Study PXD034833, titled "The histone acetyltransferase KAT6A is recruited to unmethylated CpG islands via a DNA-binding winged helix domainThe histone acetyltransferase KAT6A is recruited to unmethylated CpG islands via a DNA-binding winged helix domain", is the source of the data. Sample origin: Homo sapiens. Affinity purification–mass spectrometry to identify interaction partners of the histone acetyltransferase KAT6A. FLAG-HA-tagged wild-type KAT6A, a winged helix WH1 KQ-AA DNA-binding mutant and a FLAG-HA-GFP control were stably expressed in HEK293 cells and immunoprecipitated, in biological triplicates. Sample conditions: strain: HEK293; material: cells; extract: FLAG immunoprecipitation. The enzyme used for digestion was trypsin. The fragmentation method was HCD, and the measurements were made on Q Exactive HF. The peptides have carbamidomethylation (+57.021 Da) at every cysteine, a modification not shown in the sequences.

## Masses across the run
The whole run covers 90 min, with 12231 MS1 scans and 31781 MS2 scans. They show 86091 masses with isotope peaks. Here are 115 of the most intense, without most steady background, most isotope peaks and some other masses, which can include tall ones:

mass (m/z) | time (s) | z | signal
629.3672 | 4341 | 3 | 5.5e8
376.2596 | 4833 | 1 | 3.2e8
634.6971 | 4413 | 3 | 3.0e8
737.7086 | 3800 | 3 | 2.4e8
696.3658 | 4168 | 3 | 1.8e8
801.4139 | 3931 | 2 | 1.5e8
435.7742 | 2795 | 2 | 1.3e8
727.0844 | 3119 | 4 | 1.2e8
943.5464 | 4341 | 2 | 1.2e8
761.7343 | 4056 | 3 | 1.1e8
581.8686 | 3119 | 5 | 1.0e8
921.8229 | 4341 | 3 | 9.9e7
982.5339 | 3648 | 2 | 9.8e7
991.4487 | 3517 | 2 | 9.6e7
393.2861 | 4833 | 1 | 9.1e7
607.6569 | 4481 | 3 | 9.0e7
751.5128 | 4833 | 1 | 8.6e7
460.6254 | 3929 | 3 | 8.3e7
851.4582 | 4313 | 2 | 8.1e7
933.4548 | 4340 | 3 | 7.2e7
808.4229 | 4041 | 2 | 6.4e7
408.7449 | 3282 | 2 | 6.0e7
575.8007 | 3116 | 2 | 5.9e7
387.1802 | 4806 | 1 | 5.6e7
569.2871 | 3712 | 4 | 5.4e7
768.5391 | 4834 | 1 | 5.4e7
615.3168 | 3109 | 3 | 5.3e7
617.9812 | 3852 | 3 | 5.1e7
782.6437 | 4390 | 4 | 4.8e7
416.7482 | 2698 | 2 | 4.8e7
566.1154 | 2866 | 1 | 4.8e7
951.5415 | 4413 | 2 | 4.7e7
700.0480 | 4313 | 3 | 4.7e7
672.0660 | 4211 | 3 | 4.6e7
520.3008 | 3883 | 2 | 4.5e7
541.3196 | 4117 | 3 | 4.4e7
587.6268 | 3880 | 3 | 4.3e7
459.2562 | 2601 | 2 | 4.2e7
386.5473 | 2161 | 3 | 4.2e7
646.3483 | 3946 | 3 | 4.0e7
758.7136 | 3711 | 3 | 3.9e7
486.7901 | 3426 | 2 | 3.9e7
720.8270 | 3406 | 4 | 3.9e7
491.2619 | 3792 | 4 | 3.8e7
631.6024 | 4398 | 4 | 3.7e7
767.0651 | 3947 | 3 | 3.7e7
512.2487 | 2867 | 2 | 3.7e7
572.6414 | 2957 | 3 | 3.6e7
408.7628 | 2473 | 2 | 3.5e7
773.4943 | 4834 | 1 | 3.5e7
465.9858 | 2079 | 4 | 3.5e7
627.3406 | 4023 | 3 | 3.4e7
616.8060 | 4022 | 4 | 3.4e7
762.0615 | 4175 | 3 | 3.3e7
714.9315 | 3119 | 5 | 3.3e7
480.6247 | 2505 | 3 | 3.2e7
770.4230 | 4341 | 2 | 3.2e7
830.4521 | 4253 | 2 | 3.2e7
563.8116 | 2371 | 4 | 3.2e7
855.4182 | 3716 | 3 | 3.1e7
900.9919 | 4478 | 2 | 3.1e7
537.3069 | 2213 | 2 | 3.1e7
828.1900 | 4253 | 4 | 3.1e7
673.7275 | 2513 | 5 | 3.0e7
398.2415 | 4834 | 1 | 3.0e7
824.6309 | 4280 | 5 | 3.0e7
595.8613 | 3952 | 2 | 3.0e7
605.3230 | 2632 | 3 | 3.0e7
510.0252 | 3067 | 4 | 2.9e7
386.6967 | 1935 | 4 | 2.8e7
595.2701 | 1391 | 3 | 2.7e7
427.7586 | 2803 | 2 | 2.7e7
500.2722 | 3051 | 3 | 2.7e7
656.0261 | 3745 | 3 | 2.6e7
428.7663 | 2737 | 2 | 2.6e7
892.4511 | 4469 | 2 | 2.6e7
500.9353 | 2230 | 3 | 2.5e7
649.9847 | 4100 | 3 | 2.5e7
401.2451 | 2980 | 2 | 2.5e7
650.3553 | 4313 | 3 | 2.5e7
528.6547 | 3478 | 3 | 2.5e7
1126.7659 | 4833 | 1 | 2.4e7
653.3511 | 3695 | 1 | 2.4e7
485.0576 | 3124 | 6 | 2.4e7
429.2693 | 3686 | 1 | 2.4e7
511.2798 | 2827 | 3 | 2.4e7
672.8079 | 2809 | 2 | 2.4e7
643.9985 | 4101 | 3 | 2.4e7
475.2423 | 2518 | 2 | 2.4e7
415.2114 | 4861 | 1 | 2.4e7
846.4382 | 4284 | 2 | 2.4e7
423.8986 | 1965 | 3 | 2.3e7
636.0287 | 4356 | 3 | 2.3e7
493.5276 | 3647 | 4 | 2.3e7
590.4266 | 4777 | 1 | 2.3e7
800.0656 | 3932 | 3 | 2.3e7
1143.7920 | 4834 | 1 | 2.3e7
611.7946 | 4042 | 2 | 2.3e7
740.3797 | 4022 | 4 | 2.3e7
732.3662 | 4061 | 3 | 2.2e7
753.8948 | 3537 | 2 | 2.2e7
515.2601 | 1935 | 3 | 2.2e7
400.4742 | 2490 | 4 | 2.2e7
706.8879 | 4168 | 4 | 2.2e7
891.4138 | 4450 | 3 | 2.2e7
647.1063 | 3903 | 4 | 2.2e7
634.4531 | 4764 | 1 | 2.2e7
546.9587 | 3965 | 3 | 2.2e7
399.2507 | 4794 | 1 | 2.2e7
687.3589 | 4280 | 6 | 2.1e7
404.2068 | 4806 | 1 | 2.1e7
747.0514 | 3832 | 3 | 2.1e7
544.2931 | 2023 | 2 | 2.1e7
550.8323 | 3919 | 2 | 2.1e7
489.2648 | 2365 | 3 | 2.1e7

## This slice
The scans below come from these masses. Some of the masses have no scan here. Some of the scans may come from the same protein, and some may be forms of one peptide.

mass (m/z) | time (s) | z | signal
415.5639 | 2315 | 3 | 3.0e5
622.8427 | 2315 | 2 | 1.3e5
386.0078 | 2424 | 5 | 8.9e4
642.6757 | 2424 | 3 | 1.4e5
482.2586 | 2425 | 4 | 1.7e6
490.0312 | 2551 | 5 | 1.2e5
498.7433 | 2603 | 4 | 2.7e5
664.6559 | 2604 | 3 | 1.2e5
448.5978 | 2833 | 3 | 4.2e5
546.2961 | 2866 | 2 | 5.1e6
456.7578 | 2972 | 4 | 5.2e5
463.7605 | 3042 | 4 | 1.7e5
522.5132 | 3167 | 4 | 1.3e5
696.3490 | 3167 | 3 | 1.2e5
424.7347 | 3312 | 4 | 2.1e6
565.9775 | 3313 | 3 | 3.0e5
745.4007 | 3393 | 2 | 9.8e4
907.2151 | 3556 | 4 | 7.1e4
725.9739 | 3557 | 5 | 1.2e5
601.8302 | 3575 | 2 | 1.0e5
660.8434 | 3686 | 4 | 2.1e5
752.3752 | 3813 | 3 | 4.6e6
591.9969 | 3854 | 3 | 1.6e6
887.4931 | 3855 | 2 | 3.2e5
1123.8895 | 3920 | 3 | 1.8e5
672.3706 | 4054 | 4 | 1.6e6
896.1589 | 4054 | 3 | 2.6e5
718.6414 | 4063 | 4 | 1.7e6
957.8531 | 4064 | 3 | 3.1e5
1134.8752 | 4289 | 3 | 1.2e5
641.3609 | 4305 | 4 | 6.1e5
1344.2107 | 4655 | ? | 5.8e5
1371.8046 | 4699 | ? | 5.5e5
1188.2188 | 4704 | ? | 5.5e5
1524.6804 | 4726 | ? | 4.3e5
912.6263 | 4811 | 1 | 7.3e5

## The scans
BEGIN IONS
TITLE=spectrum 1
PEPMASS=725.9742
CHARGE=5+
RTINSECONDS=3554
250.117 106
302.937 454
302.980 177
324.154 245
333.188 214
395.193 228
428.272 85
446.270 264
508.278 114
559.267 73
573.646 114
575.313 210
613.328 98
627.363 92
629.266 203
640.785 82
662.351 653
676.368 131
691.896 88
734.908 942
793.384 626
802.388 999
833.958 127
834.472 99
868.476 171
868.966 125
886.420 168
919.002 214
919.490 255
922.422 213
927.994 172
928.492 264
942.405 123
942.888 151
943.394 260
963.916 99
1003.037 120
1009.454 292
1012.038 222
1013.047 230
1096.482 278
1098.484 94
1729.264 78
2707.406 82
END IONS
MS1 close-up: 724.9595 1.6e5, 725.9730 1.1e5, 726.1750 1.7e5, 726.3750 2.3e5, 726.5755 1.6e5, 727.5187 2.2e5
Peptide call: KKQLVKAEAEAGAGSPTSTPAPPEALSSEMSELSAR - probable
From: Calmodulin-regulated spectrin-associated protein 3 (CAMSAP3, Q9P1Y5)
Assigned peaks: 802.388 (y15++), 734.908 (b15++), 662.351 (y6), 793.384 (y7), 1009.454 (y9), 1096.482 (y10), 446.270 (y4), 928.492 (b19++ iso1), 919.490 (b19-NH3++), 324.154 (int. PPE), 395.193 (int. APPE), 1012.038 (b21++), 333.188 (y3), 919.002 (b19-H2O++), 922.422 (y8), 575.313 (y5), 927.994 (b19++), 868.476 (b18-H2O++), 886.420 (y17++), 833.958 (b17++), 868.966 (b18-NH3++), 1003.037 (b21-H2O++), 508.278 (int. PPEAL), 627.363 (b12++)

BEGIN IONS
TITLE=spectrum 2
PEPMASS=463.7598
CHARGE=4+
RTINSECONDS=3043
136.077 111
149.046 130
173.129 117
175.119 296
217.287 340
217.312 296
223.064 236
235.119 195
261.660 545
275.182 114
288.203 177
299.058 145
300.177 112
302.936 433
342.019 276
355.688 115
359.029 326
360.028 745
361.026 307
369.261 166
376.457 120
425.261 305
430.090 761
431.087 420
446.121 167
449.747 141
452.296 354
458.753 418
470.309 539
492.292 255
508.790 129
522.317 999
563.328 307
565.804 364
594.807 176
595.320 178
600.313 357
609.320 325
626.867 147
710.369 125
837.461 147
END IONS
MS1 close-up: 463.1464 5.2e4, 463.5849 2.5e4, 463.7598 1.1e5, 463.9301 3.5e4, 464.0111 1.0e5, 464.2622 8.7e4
Peptide call: RVLTPPHDVDSLPHLR - secure
From: Calmodulin-regulated spectrin-associated protein 3 (CAMSAP3, Q9P1Y5)
Assigned peaks: 522.317 (y4), 261.660 (y4++), 470.309 (b4), 458.753 (b8++), 565.804 (b10++), 600.313 (b11-H2O++), 452.296 (b4-H2O), 609.320 (b11++), 425.261 (y3), 175.119 (y1), 235.119 (int. PH), 288.203 (y2), 594.807 (y10++), 369.261 (b3), 837.461 (y7), 449.747 (b8-H2O++), 275.182 (b5-H2O++)

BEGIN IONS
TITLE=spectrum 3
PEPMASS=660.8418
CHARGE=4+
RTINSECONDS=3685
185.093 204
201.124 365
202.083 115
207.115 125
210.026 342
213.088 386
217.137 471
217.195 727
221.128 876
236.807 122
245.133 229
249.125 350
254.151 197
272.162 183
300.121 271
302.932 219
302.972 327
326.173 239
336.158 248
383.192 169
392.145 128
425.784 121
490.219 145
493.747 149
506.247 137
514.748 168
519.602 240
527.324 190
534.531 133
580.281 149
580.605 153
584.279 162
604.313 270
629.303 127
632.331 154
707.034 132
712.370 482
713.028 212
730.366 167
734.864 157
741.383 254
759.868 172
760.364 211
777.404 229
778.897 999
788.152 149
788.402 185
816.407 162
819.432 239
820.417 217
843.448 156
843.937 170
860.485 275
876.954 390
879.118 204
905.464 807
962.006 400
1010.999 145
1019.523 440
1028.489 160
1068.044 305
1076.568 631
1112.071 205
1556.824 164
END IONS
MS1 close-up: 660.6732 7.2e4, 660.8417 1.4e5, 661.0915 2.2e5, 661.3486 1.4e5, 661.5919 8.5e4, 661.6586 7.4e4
Peptide call: AVTFSPDLGPVPHEGLGEYNRAVSK - probable
From: Calmodulin-regulated spectrin-associated protein 3 (CAMSAP3, Q9P1Y5)
Assigned peaks: 778.897 (y14++), 905.464 (y17++), 712.370 (y20+++), 1019.523 (y19++), 962.006 (y18++), 876.954 (y16++), 1068.044 (y20++), 300.121 (int. SPD), 741.383 (y21+++), 336.158 (int. TFS), 519.602 (y14+++), 819.432 (y7-H2O), 326.173 (int. PDL), 820.417 (y7-NH3), 254.151 (b3-H2O), 272.162 (b3), 383.192 (int. PDLG), 730.366 (y13++), 1010.999 (y19-NH3++)

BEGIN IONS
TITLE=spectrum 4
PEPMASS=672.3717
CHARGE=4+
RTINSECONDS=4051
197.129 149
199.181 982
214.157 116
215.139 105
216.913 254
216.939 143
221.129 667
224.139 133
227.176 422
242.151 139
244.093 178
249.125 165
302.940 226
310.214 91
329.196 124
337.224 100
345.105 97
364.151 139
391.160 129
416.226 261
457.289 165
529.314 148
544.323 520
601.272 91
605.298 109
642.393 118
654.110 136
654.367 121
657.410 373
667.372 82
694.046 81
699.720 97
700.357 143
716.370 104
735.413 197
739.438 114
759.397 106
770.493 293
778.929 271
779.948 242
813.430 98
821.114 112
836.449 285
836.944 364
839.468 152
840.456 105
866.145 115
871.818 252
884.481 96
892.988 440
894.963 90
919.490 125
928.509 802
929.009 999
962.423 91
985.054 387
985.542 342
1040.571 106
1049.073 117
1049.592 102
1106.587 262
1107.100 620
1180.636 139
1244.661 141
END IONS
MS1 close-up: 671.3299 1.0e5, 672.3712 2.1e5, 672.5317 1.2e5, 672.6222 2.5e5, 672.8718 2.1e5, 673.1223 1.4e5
Peptide call: ILTFDQLALDSPKGCGTVLLSGPRK - secure
From: Large ribosomal subunit protein eL18 (RPL18, Q07020)
Assigned peaks: 929.009 (y18++ iso1), 199.181 (a2), 928.509 (y18++), 221.129 (int. TF-CO), 1107.100 (b21-NH3++), 544.323 (y5), 892.988 (y17++), 227.176 (b2), 985.054 (y19++), 657.410 (y6), 836.944 (y16++ iso1), 770.493 (y7), 836.449 (y16++), 778.929 (y15++), 1106.587 (y21++), 735.413 (y14++), 244.093 (int. DQ), 249.125 (int. TF), 457.289 (y4), 197.129 (int. LT-H2O), 700.357 (b6-H2O), 1244.661 (y12), 242.151 (int. QL), 364.151 (int. TFD), 391.160 (int. FDQ), 919.490 (y18-H2O++), 1049.073 (y20++), 214.157 (int. QL-CO), 1040.571 (y20-NH3++), 215.139 (int. LT), 699.720 (y20+++), 884.481 (b8-H2O), 310.214 (b3-H2O)

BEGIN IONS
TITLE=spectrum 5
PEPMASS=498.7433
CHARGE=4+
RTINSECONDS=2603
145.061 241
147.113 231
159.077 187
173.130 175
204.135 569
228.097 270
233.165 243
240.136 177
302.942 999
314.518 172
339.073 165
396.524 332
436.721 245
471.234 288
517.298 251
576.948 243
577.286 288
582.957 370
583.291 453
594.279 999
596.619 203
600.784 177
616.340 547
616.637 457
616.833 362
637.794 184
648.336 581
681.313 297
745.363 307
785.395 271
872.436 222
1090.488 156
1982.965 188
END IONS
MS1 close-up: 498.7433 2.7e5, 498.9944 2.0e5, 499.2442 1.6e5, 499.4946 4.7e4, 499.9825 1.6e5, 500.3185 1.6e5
Peptide call: GSTGSLKSSPSMSHMEALGK - secure
From: Calmodulin-regulated spectrin-associated protein 3 (CAMSAP3, Q9P1Y5)
Assigned peaks: 594.279 (y11++), 648.336 (y6), 204.135 (y2), 616.637 (y18+++), 583.291 (y17+++ iso1), 582.957 (y17+++), 396.524 (y11+++), 745.363 (y14++), 681.313 (y13++), 785.395 (y7), 228.097 (b3-H2O), 517.298 (y5), 436.721 (y8++), 145.061 (b2), 147.113 (y1), 872.436 (y8), 159.077 (int. TG), 637.794 (y12++), 1090.488 (y10)

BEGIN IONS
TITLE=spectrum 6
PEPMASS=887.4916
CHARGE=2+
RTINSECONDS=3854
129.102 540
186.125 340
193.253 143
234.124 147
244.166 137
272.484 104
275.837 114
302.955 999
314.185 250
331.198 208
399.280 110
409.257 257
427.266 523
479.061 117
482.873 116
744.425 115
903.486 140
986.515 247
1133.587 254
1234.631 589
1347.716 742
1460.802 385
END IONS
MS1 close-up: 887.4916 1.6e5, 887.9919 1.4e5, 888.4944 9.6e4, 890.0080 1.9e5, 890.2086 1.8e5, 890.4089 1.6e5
Peptide call: AGGKILTFDQLALDSPK - secure
From: Large ribosomal subunit protein eL18 (RPL18, Q07020)
Assigned peaks: 1347.716 (y12), 1234.631 (y11), 129.102 (y1-H2O), 427.266 (b5), 1460.802 (y13), 186.125 (int. GK), 409.257 (b5-H2O), 1133.587 (y10), 314.185 (b4), 986.515 (y9), 331.198 (y3), 903.486 (b9), 244.166 (y2)

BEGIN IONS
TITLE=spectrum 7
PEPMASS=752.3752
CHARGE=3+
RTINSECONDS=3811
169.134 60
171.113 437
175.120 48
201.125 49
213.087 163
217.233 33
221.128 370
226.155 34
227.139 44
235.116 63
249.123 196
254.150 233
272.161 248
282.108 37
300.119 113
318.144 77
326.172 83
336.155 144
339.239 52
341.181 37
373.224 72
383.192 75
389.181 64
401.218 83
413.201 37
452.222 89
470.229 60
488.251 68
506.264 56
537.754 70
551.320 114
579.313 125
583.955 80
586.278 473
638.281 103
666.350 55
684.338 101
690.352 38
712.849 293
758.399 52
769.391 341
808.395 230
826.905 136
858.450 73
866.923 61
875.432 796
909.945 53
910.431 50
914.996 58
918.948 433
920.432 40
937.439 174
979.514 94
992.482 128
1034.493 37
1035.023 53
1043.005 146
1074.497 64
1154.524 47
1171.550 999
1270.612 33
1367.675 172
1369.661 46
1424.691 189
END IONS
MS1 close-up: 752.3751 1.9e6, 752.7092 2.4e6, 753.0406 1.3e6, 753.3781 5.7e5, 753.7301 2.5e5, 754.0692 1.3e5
Against scan 3, the neutral mass is about 385.23 Da lighter. Shared peaks include scan 3's b3. Moved by the same mass, divided by the ion's charge: that scan's y13++ to 537.754 (y9++ here), y14++ to 586.278 (y10++ here), y16++ to 684.338 (y12++ here), y17++ to 712.849 (y13++ here), y18++ to 769.391 (y14++ here).
Peptide call: AVTFSPDLGPVPHEGLGEYNR - secure
From: Calmodulin-regulated spectrin-associated protein 3 (CAMSAP3, Q9P1Y5)
Assigned peaks: 1171.550 (y10), 875.432 (y16++), 586.278 (y10++), 171.113 (b2), 918.948 (y17++), 221.128 (int. TF-CO), 769.391 (y14++), 712.849 (y13++), 272.161 (b3), 254.150 (b3-H2O), 808.395 (y7), 249.123 (int. TF), 1424.691 (y13), 937.439 (y8), 1367.675 (y12), 213.087 (int. PD), 1043.005 (y19++), 336.155 (int. TFS), 826.905 (y15++), 992.482 (y18++), 579.313 (int. PDLGPV), 300.119 (int. SPD), 684.338 (y12++), 452.222 (y3), 401.218 (b4-H2O), 326.172 (int. PDL), 318.144 (int. TFS-H2O), 383.192 (int. PDLG), 537.754 (y9++), 488.251 (b5-H2O), 1074.497 (y9), 866.923 (y16-NH3++), 506.264 (b5), 909.945 (y17-H2O++), 910.431 (y17-NH3++), 201.125 (int. VT), 175.120 (y1), 1154.524 (y10-NH3), 282.108 (int. SPD-H2O), 413.201 (int. SPDL), 1034.493 (y19-NH3++), 1270.612 (y11)

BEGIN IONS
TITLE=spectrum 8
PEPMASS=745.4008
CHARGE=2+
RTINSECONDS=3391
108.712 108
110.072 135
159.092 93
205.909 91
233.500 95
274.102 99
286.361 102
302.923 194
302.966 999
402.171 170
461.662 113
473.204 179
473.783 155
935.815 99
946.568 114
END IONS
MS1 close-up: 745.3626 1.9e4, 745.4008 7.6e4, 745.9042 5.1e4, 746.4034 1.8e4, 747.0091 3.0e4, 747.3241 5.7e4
Peptide call: (+42.01)-MVEAAPPGPGPLRR - uncertain
From: Calmodulin-regulated spectrin-associated protein 3 (CAMSAP3, Q9P1Y5), if the peptide is right
Assigned peaks: 473.204 (b4), 402.171 (b3), 473.783 (y9++), 946.568 (y9)

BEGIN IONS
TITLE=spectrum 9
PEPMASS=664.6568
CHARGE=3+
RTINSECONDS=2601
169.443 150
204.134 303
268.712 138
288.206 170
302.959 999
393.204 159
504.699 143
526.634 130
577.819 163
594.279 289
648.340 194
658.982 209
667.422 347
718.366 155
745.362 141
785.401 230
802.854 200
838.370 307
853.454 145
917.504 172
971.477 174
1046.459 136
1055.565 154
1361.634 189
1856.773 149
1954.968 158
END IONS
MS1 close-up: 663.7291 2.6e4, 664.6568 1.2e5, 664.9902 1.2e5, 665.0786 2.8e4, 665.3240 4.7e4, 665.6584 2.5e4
The same neutral mass as scan 5, at another charge and at about the same time. Recurring here: that scan's y2, y6, y7, y11++ and y14++.
Peptide call: GSTGSLKSSPSMSHMEALGK - probable
From: Calmodulin-regulated spectrin-associated protein 3 (CAMSAP3, Q9P1Y5)
Assigned peaks: 838.370 (b17++), 204.134 (y2), 594.279 (y11++), 785.401 (y7), 658.982 (p-NH3+++), 802.854 (b16++), 648.340 (y6), 1361.634 (y13), 971.477 (b11-H2O), 393.204 (y7++), 718.366 (b8), 745.362 (y14++)

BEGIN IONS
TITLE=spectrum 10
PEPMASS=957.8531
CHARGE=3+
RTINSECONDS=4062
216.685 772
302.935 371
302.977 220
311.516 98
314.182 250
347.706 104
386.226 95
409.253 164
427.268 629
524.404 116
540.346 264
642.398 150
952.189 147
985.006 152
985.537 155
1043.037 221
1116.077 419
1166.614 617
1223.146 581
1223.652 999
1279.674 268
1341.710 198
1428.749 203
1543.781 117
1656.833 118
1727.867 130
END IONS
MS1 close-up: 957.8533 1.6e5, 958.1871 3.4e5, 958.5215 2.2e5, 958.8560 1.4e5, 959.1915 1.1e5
Relative to scan 6, the neutral mass is about 1097.57 Da heavier. Recurring here: that scan's b4 and b5. Shifted by that mass: that scan's y2 to 1341.710 (y13 here), y3 to 1428.749 (y14 here).
Peptide call: AGGKILTFDQLALDSPKGCGTVLLSGPR - probable
From: Large ribosomal subunit protein eL18 (RPL18, Q07020)
Assigned peaks: 1223.652 (y23++ iso1), 427.268 (b5), 1166.614 (y22++), 1223.146 (y23++), 1116.077 (y21++), 1279.674 (y24++), 540.346 (b6), 314.182 (b4), 1428.749 (y14), 1341.710 (y13), 409.253 (b5-H2O), 642.398 (y6), 952.189 (p-NH3+++), 1543.781 (y15), 386.226 (b8-NH3++)

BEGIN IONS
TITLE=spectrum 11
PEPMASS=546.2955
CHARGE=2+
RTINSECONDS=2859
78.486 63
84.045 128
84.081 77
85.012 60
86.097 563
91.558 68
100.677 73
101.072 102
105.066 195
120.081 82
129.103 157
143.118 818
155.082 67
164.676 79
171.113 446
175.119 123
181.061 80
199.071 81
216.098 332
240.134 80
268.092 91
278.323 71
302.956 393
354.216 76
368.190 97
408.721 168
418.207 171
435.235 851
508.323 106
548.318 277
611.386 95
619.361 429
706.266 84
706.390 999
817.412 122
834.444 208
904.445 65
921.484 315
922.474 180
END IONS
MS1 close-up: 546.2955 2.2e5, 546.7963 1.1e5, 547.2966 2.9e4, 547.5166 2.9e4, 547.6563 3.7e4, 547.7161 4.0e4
Peptide call: GLSQSALPYR - secure
From: Small ribosomal subunit protein uS15 (RPS13, P62277)
Assigned peaks: 706.390 (y6), 435.235 (y3), 143.118 (a2), 86.097 (L/I immonium), 171.113 (b2), 619.361 (y5), 216.098 (int. SQ), 921.484 (y8), 548.318 (y4), 834.444 (y7), 418.207 (y3-NH3), 408.721 (y7-H2O++), 84.045 (Q-NH3 immonium), 175.119 (y1), 817.412 (y7-NH3), 101.072 (Q immonium), 368.190 (b4-H2O), 240.134 (b3-H2O), 904.445 (y8-NH3)

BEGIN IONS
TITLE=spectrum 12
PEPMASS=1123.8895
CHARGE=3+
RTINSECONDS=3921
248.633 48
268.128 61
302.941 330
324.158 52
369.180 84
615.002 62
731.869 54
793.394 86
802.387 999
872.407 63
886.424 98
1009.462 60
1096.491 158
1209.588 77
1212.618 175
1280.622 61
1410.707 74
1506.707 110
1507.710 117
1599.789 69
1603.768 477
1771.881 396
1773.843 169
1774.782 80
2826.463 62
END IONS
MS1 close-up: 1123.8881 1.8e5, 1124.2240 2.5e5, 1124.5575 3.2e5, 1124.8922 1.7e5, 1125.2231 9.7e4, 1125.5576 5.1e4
Against scan 1, this peptide measures about 256.19 Da lighter. Recurring here: that scan's y7, y9, y10, y15++ and y17++.
Peptide call: QLVKAEAEAGAGSPTSTPAPPEALSSEMSELSAR - probable
From: Calmodulin-regulated spectrin-associated protein 3 (CAMSAP3, Q9P1Y5)
Assigned peaks: 802.387 (y15++), 1603.768 (y15), 1771.881 (y17), 1212.618 (b13), 1096.491 (y10), 1507.710 (y14 iso1), 1506.707 (y14), 886.424 (y17++), 793.394 (y7), 1209.588 (y11), 1410.707 (b15), 1280.622 (y12), 1009.462 (y9), 324.158 (int. PPE)

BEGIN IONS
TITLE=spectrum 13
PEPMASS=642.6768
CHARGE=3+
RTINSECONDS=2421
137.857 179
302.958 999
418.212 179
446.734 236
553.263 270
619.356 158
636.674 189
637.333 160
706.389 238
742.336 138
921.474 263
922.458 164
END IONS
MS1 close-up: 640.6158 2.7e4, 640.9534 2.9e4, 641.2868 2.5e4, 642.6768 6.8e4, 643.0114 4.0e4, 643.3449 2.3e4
Compared with scan 11, the neutral mass is about 834.43 Da heavier. Shared peaks include that scan's y5, y6 and y8.
Peptide call: GRMHAPGKGLSQSALPYR - probable
From: Small ribosomal subunit protein uS15 (RPS13, P62277)
Assigned peaks: 553.263 (b5), 921.474 (y8), 706.389 (y6), 446.734 (b9++), 636.674 (p-H2O+++), 418.212 (y3-NH3), 619.356 (y5)

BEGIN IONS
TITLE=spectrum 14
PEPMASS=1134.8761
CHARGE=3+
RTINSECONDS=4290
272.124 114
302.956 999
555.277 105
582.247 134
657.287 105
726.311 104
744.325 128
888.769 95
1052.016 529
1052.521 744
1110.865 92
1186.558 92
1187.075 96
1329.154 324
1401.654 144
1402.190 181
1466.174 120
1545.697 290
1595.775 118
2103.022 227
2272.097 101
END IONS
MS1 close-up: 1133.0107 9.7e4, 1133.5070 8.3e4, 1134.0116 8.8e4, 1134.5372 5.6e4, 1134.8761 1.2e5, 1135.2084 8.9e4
Peptide call: AEAEAGAGSPTSTPAPPEALSSEMSELSARLEEK selected as M+2 - uncertain
From: Calmodulin-regulated spectrin-associated protein 3 (CAMSAP3, Q9P1Y5), if the peptide is right
Assigned peaks: 1052.521 (y19++ iso1), 1052.016 (y19++), 1329.154 (y25++), 2103.022 (y19), 582.247 (b7-H2O), 744.325 (b9), 1595.775 (y14), 272.124 (b3), 657.287 (b8), 555.277 (int. PTSTPA), 726.311 (b9-H2O)

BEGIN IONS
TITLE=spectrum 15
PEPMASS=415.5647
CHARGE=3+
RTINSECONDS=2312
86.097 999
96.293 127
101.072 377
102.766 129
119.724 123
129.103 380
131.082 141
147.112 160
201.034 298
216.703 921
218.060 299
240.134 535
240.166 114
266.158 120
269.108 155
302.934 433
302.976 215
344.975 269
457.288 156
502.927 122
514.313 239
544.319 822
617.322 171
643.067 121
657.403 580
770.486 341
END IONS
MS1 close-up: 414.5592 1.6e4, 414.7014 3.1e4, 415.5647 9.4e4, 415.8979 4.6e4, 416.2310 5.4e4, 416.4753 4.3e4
Compared with scan 4, the neutral mass is about 1441.79 Da lighter. Recurring here: that scan's y4, y5, y6 and y7.
Peptide call: GCGTVLLSGPRK - secure
From: Large ribosomal subunit protein eL18 (RPL18, Q07020)
Assigned peaks: 86.097 (L/I immonium), 544.319 (y5), 657.403 (y6), 129.103 (y1-H2O), 770.486 (y7), 218.060 (b2), 514.313 (y10++), 147.112 (y1), 457.288 (y4)

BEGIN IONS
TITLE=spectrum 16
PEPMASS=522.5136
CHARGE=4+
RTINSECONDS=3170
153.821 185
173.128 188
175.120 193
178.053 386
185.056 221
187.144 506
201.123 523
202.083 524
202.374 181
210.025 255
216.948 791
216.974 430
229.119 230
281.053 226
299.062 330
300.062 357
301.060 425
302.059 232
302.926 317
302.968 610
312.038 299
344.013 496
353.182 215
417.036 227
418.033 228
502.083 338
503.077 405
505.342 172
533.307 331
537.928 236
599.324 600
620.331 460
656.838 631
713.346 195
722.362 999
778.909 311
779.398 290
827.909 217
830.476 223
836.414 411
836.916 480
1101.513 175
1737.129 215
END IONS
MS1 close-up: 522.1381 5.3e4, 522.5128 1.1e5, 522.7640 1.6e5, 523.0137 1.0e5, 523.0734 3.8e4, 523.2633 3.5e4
Peptide call: SNTLDIMDGRINHSSSLAR - secure
From: Protein furry homolog-like (FRYL, O94915)
Assigned peaks: 722.362 (y13++), 656.838 (y12++), 599.324 (y11++), 202.083 (b2), 836.916 (y15++ iso1), 620.331 (y6), 836.414 (y15++), 533.307 (y5), 778.909 (y14++), 185.056 (b2-NH3), 827.909 (y15-NH3++), 713.346 (y13-H2O++), 175.120 (y1)

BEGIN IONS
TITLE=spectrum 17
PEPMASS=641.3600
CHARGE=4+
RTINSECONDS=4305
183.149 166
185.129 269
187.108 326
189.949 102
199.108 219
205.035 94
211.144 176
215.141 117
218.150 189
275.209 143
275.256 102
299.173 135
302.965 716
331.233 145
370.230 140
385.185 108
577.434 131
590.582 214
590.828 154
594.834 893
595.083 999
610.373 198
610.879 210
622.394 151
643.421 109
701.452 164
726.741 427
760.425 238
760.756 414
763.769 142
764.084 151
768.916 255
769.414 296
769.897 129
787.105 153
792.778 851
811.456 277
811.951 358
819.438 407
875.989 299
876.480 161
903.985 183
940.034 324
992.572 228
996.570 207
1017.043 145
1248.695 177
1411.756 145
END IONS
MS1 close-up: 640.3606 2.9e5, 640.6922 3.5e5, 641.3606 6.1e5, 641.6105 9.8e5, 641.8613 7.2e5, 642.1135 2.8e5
Peptide call: SVPTWLKLTSDDVKEQIYKLAK - secure
From: Small ribosomal subunit protein uS15 (RPS13, P62277)
Assigned peaks: 595.083 (y20++++ iso1), 594.834 (y20++++), 792.778 (y20+++), 726.741 (y18+++), 760.756 (y19+++ iso1), 819.438 (y14++), 187.108 (b2), 940.034 (y16++), 875.989 (y15++), 769.414 (y13++ iso1), 768.916 (y13++), 760.425 (y19+++), 992.572 (y8), 610.879 (y10++ iso1), 996.570 (y17++), 610.373 (y10++), 218.150 (y2), 622.394 (y5), 331.233 (y3), 385.185 (int. PTW)

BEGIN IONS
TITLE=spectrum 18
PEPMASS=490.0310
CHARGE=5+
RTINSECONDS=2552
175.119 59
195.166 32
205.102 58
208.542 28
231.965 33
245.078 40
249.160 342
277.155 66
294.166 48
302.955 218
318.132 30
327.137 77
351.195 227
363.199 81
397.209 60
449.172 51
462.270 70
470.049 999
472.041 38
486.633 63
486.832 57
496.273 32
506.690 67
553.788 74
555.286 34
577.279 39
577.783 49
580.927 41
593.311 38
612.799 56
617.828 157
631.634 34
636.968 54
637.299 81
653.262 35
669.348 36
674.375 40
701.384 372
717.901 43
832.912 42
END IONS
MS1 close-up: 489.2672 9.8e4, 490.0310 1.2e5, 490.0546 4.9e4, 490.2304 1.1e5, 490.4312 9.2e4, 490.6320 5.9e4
Peptide call: RHDEDEDDSLKDRELMVTSR - secure
From: Protein furry homolog-like (FRYL, O94915)
Assigned peaks: 617.828 (y10++), 637.299 (y16+++ iso1), 363.199 (y3), 327.137 (b5++), 553.788 (y9++), 462.270 (y4), 506.690 (b8++), 486.633 (p-NH3^5), 175.119 (y1), 205.102 (b3++), 486.832 (p-NH3^5 iso1), 636.968 (y16+++), 449.172 (b7++), 294.166 (b2), 717.901 (y12++), 832.912 (y14++), 580.927 (b14+++), 674.375 (y11++), 593.311 (y5), 653.262 (b5), 496.273 (y8++), 318.132 (b5-H2O++)

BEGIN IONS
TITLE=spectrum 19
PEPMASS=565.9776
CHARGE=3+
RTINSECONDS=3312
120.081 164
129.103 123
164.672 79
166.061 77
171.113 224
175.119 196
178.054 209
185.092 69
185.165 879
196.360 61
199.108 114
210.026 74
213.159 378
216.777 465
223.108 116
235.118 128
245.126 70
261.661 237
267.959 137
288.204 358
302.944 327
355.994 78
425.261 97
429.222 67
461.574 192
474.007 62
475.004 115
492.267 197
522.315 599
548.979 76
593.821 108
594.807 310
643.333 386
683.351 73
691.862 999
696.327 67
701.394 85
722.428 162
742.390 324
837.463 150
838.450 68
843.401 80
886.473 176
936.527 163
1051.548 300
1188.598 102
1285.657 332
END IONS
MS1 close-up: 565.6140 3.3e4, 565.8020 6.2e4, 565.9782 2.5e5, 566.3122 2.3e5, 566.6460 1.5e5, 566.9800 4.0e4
Against scan 2, this peptide measures about 156.10 Da lighter. Recurring here: that scan's y1, y2, y3, y4, y4++, y7 and y10++. Moved by the same mass: scan 2's b3 to 213.159 (b2 here).
Peptide call: VLTPPHDVDSLPHLR - secure
From: Calmodulin-regulated spectrin-associated protein 3 (CAMSAP3, Q9P1Y5)
Assigned peaks: 691.862 (y12++), 185.165 (a2), 522.315 (y4), 643.333 (y11++), 213.159 (b2), 288.204 (y2), 1285.657 (y11), 742.390 (y13++), 594.807 (y10++), 1051.548 (y9), 261.661 (y4++), 171.113 (int. TP-CO), 175.119 (y1), 461.574 (y12+++), 936.527 (y8), 722.428 (y6), 837.463 (y7), 235.118 (int. PH), 199.108 (int. TP), 1188.598 (y10), 425.261 (y3), 683.351 (y12-NH3++)

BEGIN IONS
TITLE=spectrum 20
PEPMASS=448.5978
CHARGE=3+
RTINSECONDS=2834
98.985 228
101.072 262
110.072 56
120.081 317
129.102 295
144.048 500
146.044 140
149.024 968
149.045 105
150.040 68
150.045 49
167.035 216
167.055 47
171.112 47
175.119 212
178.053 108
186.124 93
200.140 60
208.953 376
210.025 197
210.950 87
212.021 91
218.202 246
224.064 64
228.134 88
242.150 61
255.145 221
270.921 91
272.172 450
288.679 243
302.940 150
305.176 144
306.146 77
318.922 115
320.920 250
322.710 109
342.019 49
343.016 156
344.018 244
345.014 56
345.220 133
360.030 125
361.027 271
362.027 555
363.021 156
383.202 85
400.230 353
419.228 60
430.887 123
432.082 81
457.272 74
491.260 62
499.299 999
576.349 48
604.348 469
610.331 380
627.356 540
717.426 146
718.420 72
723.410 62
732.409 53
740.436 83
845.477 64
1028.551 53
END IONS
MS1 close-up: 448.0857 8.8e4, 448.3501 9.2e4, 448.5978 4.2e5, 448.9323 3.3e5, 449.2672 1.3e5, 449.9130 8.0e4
Peptide call: LGKSAFLQVQPR - secure
From: Calmodulin-regulated spectrin-associated protein 3 (CAMSAP3, Q9P1Y5)
Assigned peaks: 499.299 (y4), 627.356 (y5), 604.348 (b6), 272.172 (y2), 610.331 (y5-NH3), 400.230 (y3), 120.081 (F immonium), 101.072 (Q immonium), 255.145 (y2-NH3), 175.119 (y1), 717.426 (b7), 383.202 (y3-NH3), 740.436 (y6), 306.146 (int. SAF), 457.272 (b5), 845.477 (b8), 723.410 (y6-NH3), 419.228 (int. SAFL), 1028.551 (y9-NH3), 576.349 (a6), 171.112 (b2)

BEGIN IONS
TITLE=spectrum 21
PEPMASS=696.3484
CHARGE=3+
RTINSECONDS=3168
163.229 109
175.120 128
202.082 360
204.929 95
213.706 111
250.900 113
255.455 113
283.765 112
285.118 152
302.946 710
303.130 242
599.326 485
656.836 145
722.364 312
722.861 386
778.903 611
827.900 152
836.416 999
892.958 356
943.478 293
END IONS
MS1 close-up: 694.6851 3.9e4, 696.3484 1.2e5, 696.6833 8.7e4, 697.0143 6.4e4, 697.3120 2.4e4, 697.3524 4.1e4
The same neutral mass as scan 16, at another charge and at about the same time. Shared peaks include scan 16's b2, y1, y11++, y12++, y13++, y14++ and y15++.
Peptide call: SNTLDIMDGRINHSSSLAR - probable
From: Protein furry homolog-like (FRYL, O94915)
Assigned peaks: 836.416 (y15++), 778.903 (y14++), 599.326 (y11++), 722.861 (y13++ iso1), 202.082 (b2), 892.958 (y16++), 722.364 (y13++), 943.478 (y17++), 303.130 (b3), 827.900 (y15-NH3++), 285.118 (b3-H2O), 656.836 (y12++), 175.120 (y1)

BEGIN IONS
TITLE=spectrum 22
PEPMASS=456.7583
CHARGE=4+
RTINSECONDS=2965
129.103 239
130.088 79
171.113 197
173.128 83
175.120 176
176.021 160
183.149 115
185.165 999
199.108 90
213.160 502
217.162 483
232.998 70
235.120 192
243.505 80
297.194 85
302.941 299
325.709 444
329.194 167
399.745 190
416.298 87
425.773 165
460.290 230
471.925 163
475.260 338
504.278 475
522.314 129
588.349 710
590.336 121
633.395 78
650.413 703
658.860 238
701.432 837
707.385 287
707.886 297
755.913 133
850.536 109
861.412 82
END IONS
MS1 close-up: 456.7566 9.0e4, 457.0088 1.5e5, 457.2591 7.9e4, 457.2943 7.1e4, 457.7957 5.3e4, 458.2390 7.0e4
Against scan 19, the neutral mass is about 128.09 Da heavier. The peaks in common include scan 19's b2. Moved by the same mass, divided by the ion's charge: that scan's y2 to 416.298 (y3 here), y4 to 650.413 (y5 here), y4++ to 325.709 (y5++ here), y6 to 850.536 (y7 here), y10++ to 658.860 (y11++ here).
Peptide call: VLTPPHDVDSLPHLRK - secure
From: Calmodulin-regulated spectrin-associated protein 3 (CAMSAP3, Q9P1Y5)
Assigned peaks: 185.165 (a2), 650.413 (y5), 213.160 (b2), 504.278 (y13+++), 325.709 (y5++), 707.886 (y12++ iso1), 707.385 (y12++), 129.103 (y1-H2O), 658.860 (y11++), 171.113 (int. TP-CO), 235.120 (int. PH), 425.773 (y7++), 471.925 (y12+++), 755.913 (y13++), 590.336 (y10++), 850.536 (y7), 199.108 (int. TP), 416.298 (y3), 130.088 (y1-NH3), 633.395 (y5-NH3)

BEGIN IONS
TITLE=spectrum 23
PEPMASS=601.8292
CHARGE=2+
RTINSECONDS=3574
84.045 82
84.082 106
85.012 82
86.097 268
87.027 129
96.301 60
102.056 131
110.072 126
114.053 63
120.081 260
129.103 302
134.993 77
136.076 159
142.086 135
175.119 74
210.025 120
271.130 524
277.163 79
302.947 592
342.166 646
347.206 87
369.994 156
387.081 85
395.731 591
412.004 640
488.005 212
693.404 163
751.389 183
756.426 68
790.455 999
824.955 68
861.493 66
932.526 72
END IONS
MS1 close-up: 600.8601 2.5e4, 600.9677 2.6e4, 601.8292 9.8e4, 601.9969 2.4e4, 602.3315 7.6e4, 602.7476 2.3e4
Peptide call: (+42.01)-VEAAPPGPGPLR - secure
From: Calmodulin-regulated spectrin-associated protein 3 (CAMSAP3, Q9P1Y5)
Assigned peaks: 790.455 (y8), 342.166 (b3), 395.731 (y8++), 271.130 (b2), 86.097 (L/I immonium), 693.404 (y7), 142.086 (b1), 102.056 (E immonium), 347.206 (y7++), 84.045 (E-H2O immonium), 175.119 (y1), 932.526 (y10), 861.493 (y9)

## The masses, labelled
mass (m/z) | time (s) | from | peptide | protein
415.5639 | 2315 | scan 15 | GCGTVLLSGPRK | RPL18
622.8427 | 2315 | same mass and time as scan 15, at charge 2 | GCGTVLLSGPRK | RPL18
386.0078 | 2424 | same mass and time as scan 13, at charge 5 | GRMHAPGKGLSQSALPYR | RPS13
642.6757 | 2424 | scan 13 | GRMHAPGKGLSQSALPYR | RPS13
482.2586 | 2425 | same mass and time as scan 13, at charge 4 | GRMHAPGKGLSQSALPYR | RPS13
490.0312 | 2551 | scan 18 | RHDEDEDDSLKDRELMVTSR | FRYL
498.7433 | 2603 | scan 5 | GSTGSLKSSPSMSHMEALGK | CAMSAP3
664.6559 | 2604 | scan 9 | GSTGSLKSSPSMSHMEALGK | CAMSAP3
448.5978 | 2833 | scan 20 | LGKSAFLQVQPR | CAMSAP3
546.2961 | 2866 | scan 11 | GLSQSALPYR | RPS13
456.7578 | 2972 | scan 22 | VLTPPHDVDSLPHLRK | CAMSAP3
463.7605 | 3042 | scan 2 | RVLTPPHDVDSLPHLR | CAMSAP3
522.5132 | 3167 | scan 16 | SNTLDIMDGRINHSSSLAR | FRYL
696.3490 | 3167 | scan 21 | SNTLDIMDGRINHSSSLAR | FRYL
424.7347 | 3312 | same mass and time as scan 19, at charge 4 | VLTPPHDVDSLPHLR | CAMSAP3
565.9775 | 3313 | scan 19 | VLTPPHDVDSLPHLR | CAMSAP3
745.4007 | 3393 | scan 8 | (+42.01)-MVEAAPPGPGPLRR (uncertain) | CAMSAP3, if the peptide is right
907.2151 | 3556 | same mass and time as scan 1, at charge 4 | KKQLVKAEAEAGAGSPTSTPAPPEALSSEMSELSAR | CAMSAP3
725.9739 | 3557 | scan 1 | KKQLVKAEAEAGAGSPTSTPAPPEALSSEMSELSAR | CAMSAP3
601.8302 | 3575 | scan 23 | (+42.01)-VEAAPPGPGPLR | CAMSAP3
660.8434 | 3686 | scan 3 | AVTFSPDLGPVPHEGLGEYNRAVSK | CAMSAP3
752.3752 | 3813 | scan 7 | AVTFSPDLGPVPHEGLGEYNR | CAMSAP3
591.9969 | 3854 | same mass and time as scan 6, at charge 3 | AGGKILTFDQLALDSPK | RPL18
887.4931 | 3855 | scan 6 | AGGKILTFDQLALDSPK | RPL18
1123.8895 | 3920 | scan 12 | QLVKAEAEAGAGSPTSTPAPPEALSSEMSELSAR | CAMSAP3
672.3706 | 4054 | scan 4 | ILTFDQLALDSPKGCGTVLLSGPRK | RPL18
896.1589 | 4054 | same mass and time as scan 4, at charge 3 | ILTFDQLALDSPKGCGTVLLSGPRK | RPL18
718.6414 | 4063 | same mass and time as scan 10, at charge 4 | AGGKILTFDQLALDSPKGCGTVLLSGPR | RPL18
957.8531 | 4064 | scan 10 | AGGKILTFDQLALDSPKGCGTVLLSGPR | RPL18
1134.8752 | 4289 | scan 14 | AEAEAGAGSPTSTPAPPEALSSEMSELSARLEEK selected as M+2 (uncertain) | CAMSAP3, if the peptide is right
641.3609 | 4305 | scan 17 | SVPTWLKLTSDDVKEQIYKLAK | RPS13
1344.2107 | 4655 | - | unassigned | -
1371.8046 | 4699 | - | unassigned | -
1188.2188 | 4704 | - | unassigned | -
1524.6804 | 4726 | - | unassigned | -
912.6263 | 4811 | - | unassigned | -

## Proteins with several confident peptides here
- Scans 1, 2, 3, 5, 7, 9, 12, 19, 20, 22 and 23: 10 peptides of Calmodulin-regulated spectrin-associated protein 3 (CAMSAP3, Q9P1Y5). These scans cover residues 2-13, 372-391, 571-606, 632-643, 681-705 and 796-812 of its 1249 residues. Scans 8 and 14 may belong here too.
- Scans 4, 6, 10 and 15: 4 peptides of Large ribosomal subunit protein eL18 (RPL18, Q07020). These scans cover residues 116-144 of its 188 residues.
- Scans 11, 13 and 17: 3 peptides of Small ribosomal subunit protein uS15 (RPS13, P62277). These scans cover residues 2-19 and 21-42 of its 151 residues.
- Scans 16, 18 and 21: 2 peptides of Protein furry homolog-like (FRYL, O94915). These scans cover residues 1329-1348 and 1957-1975 of its 3013 residues.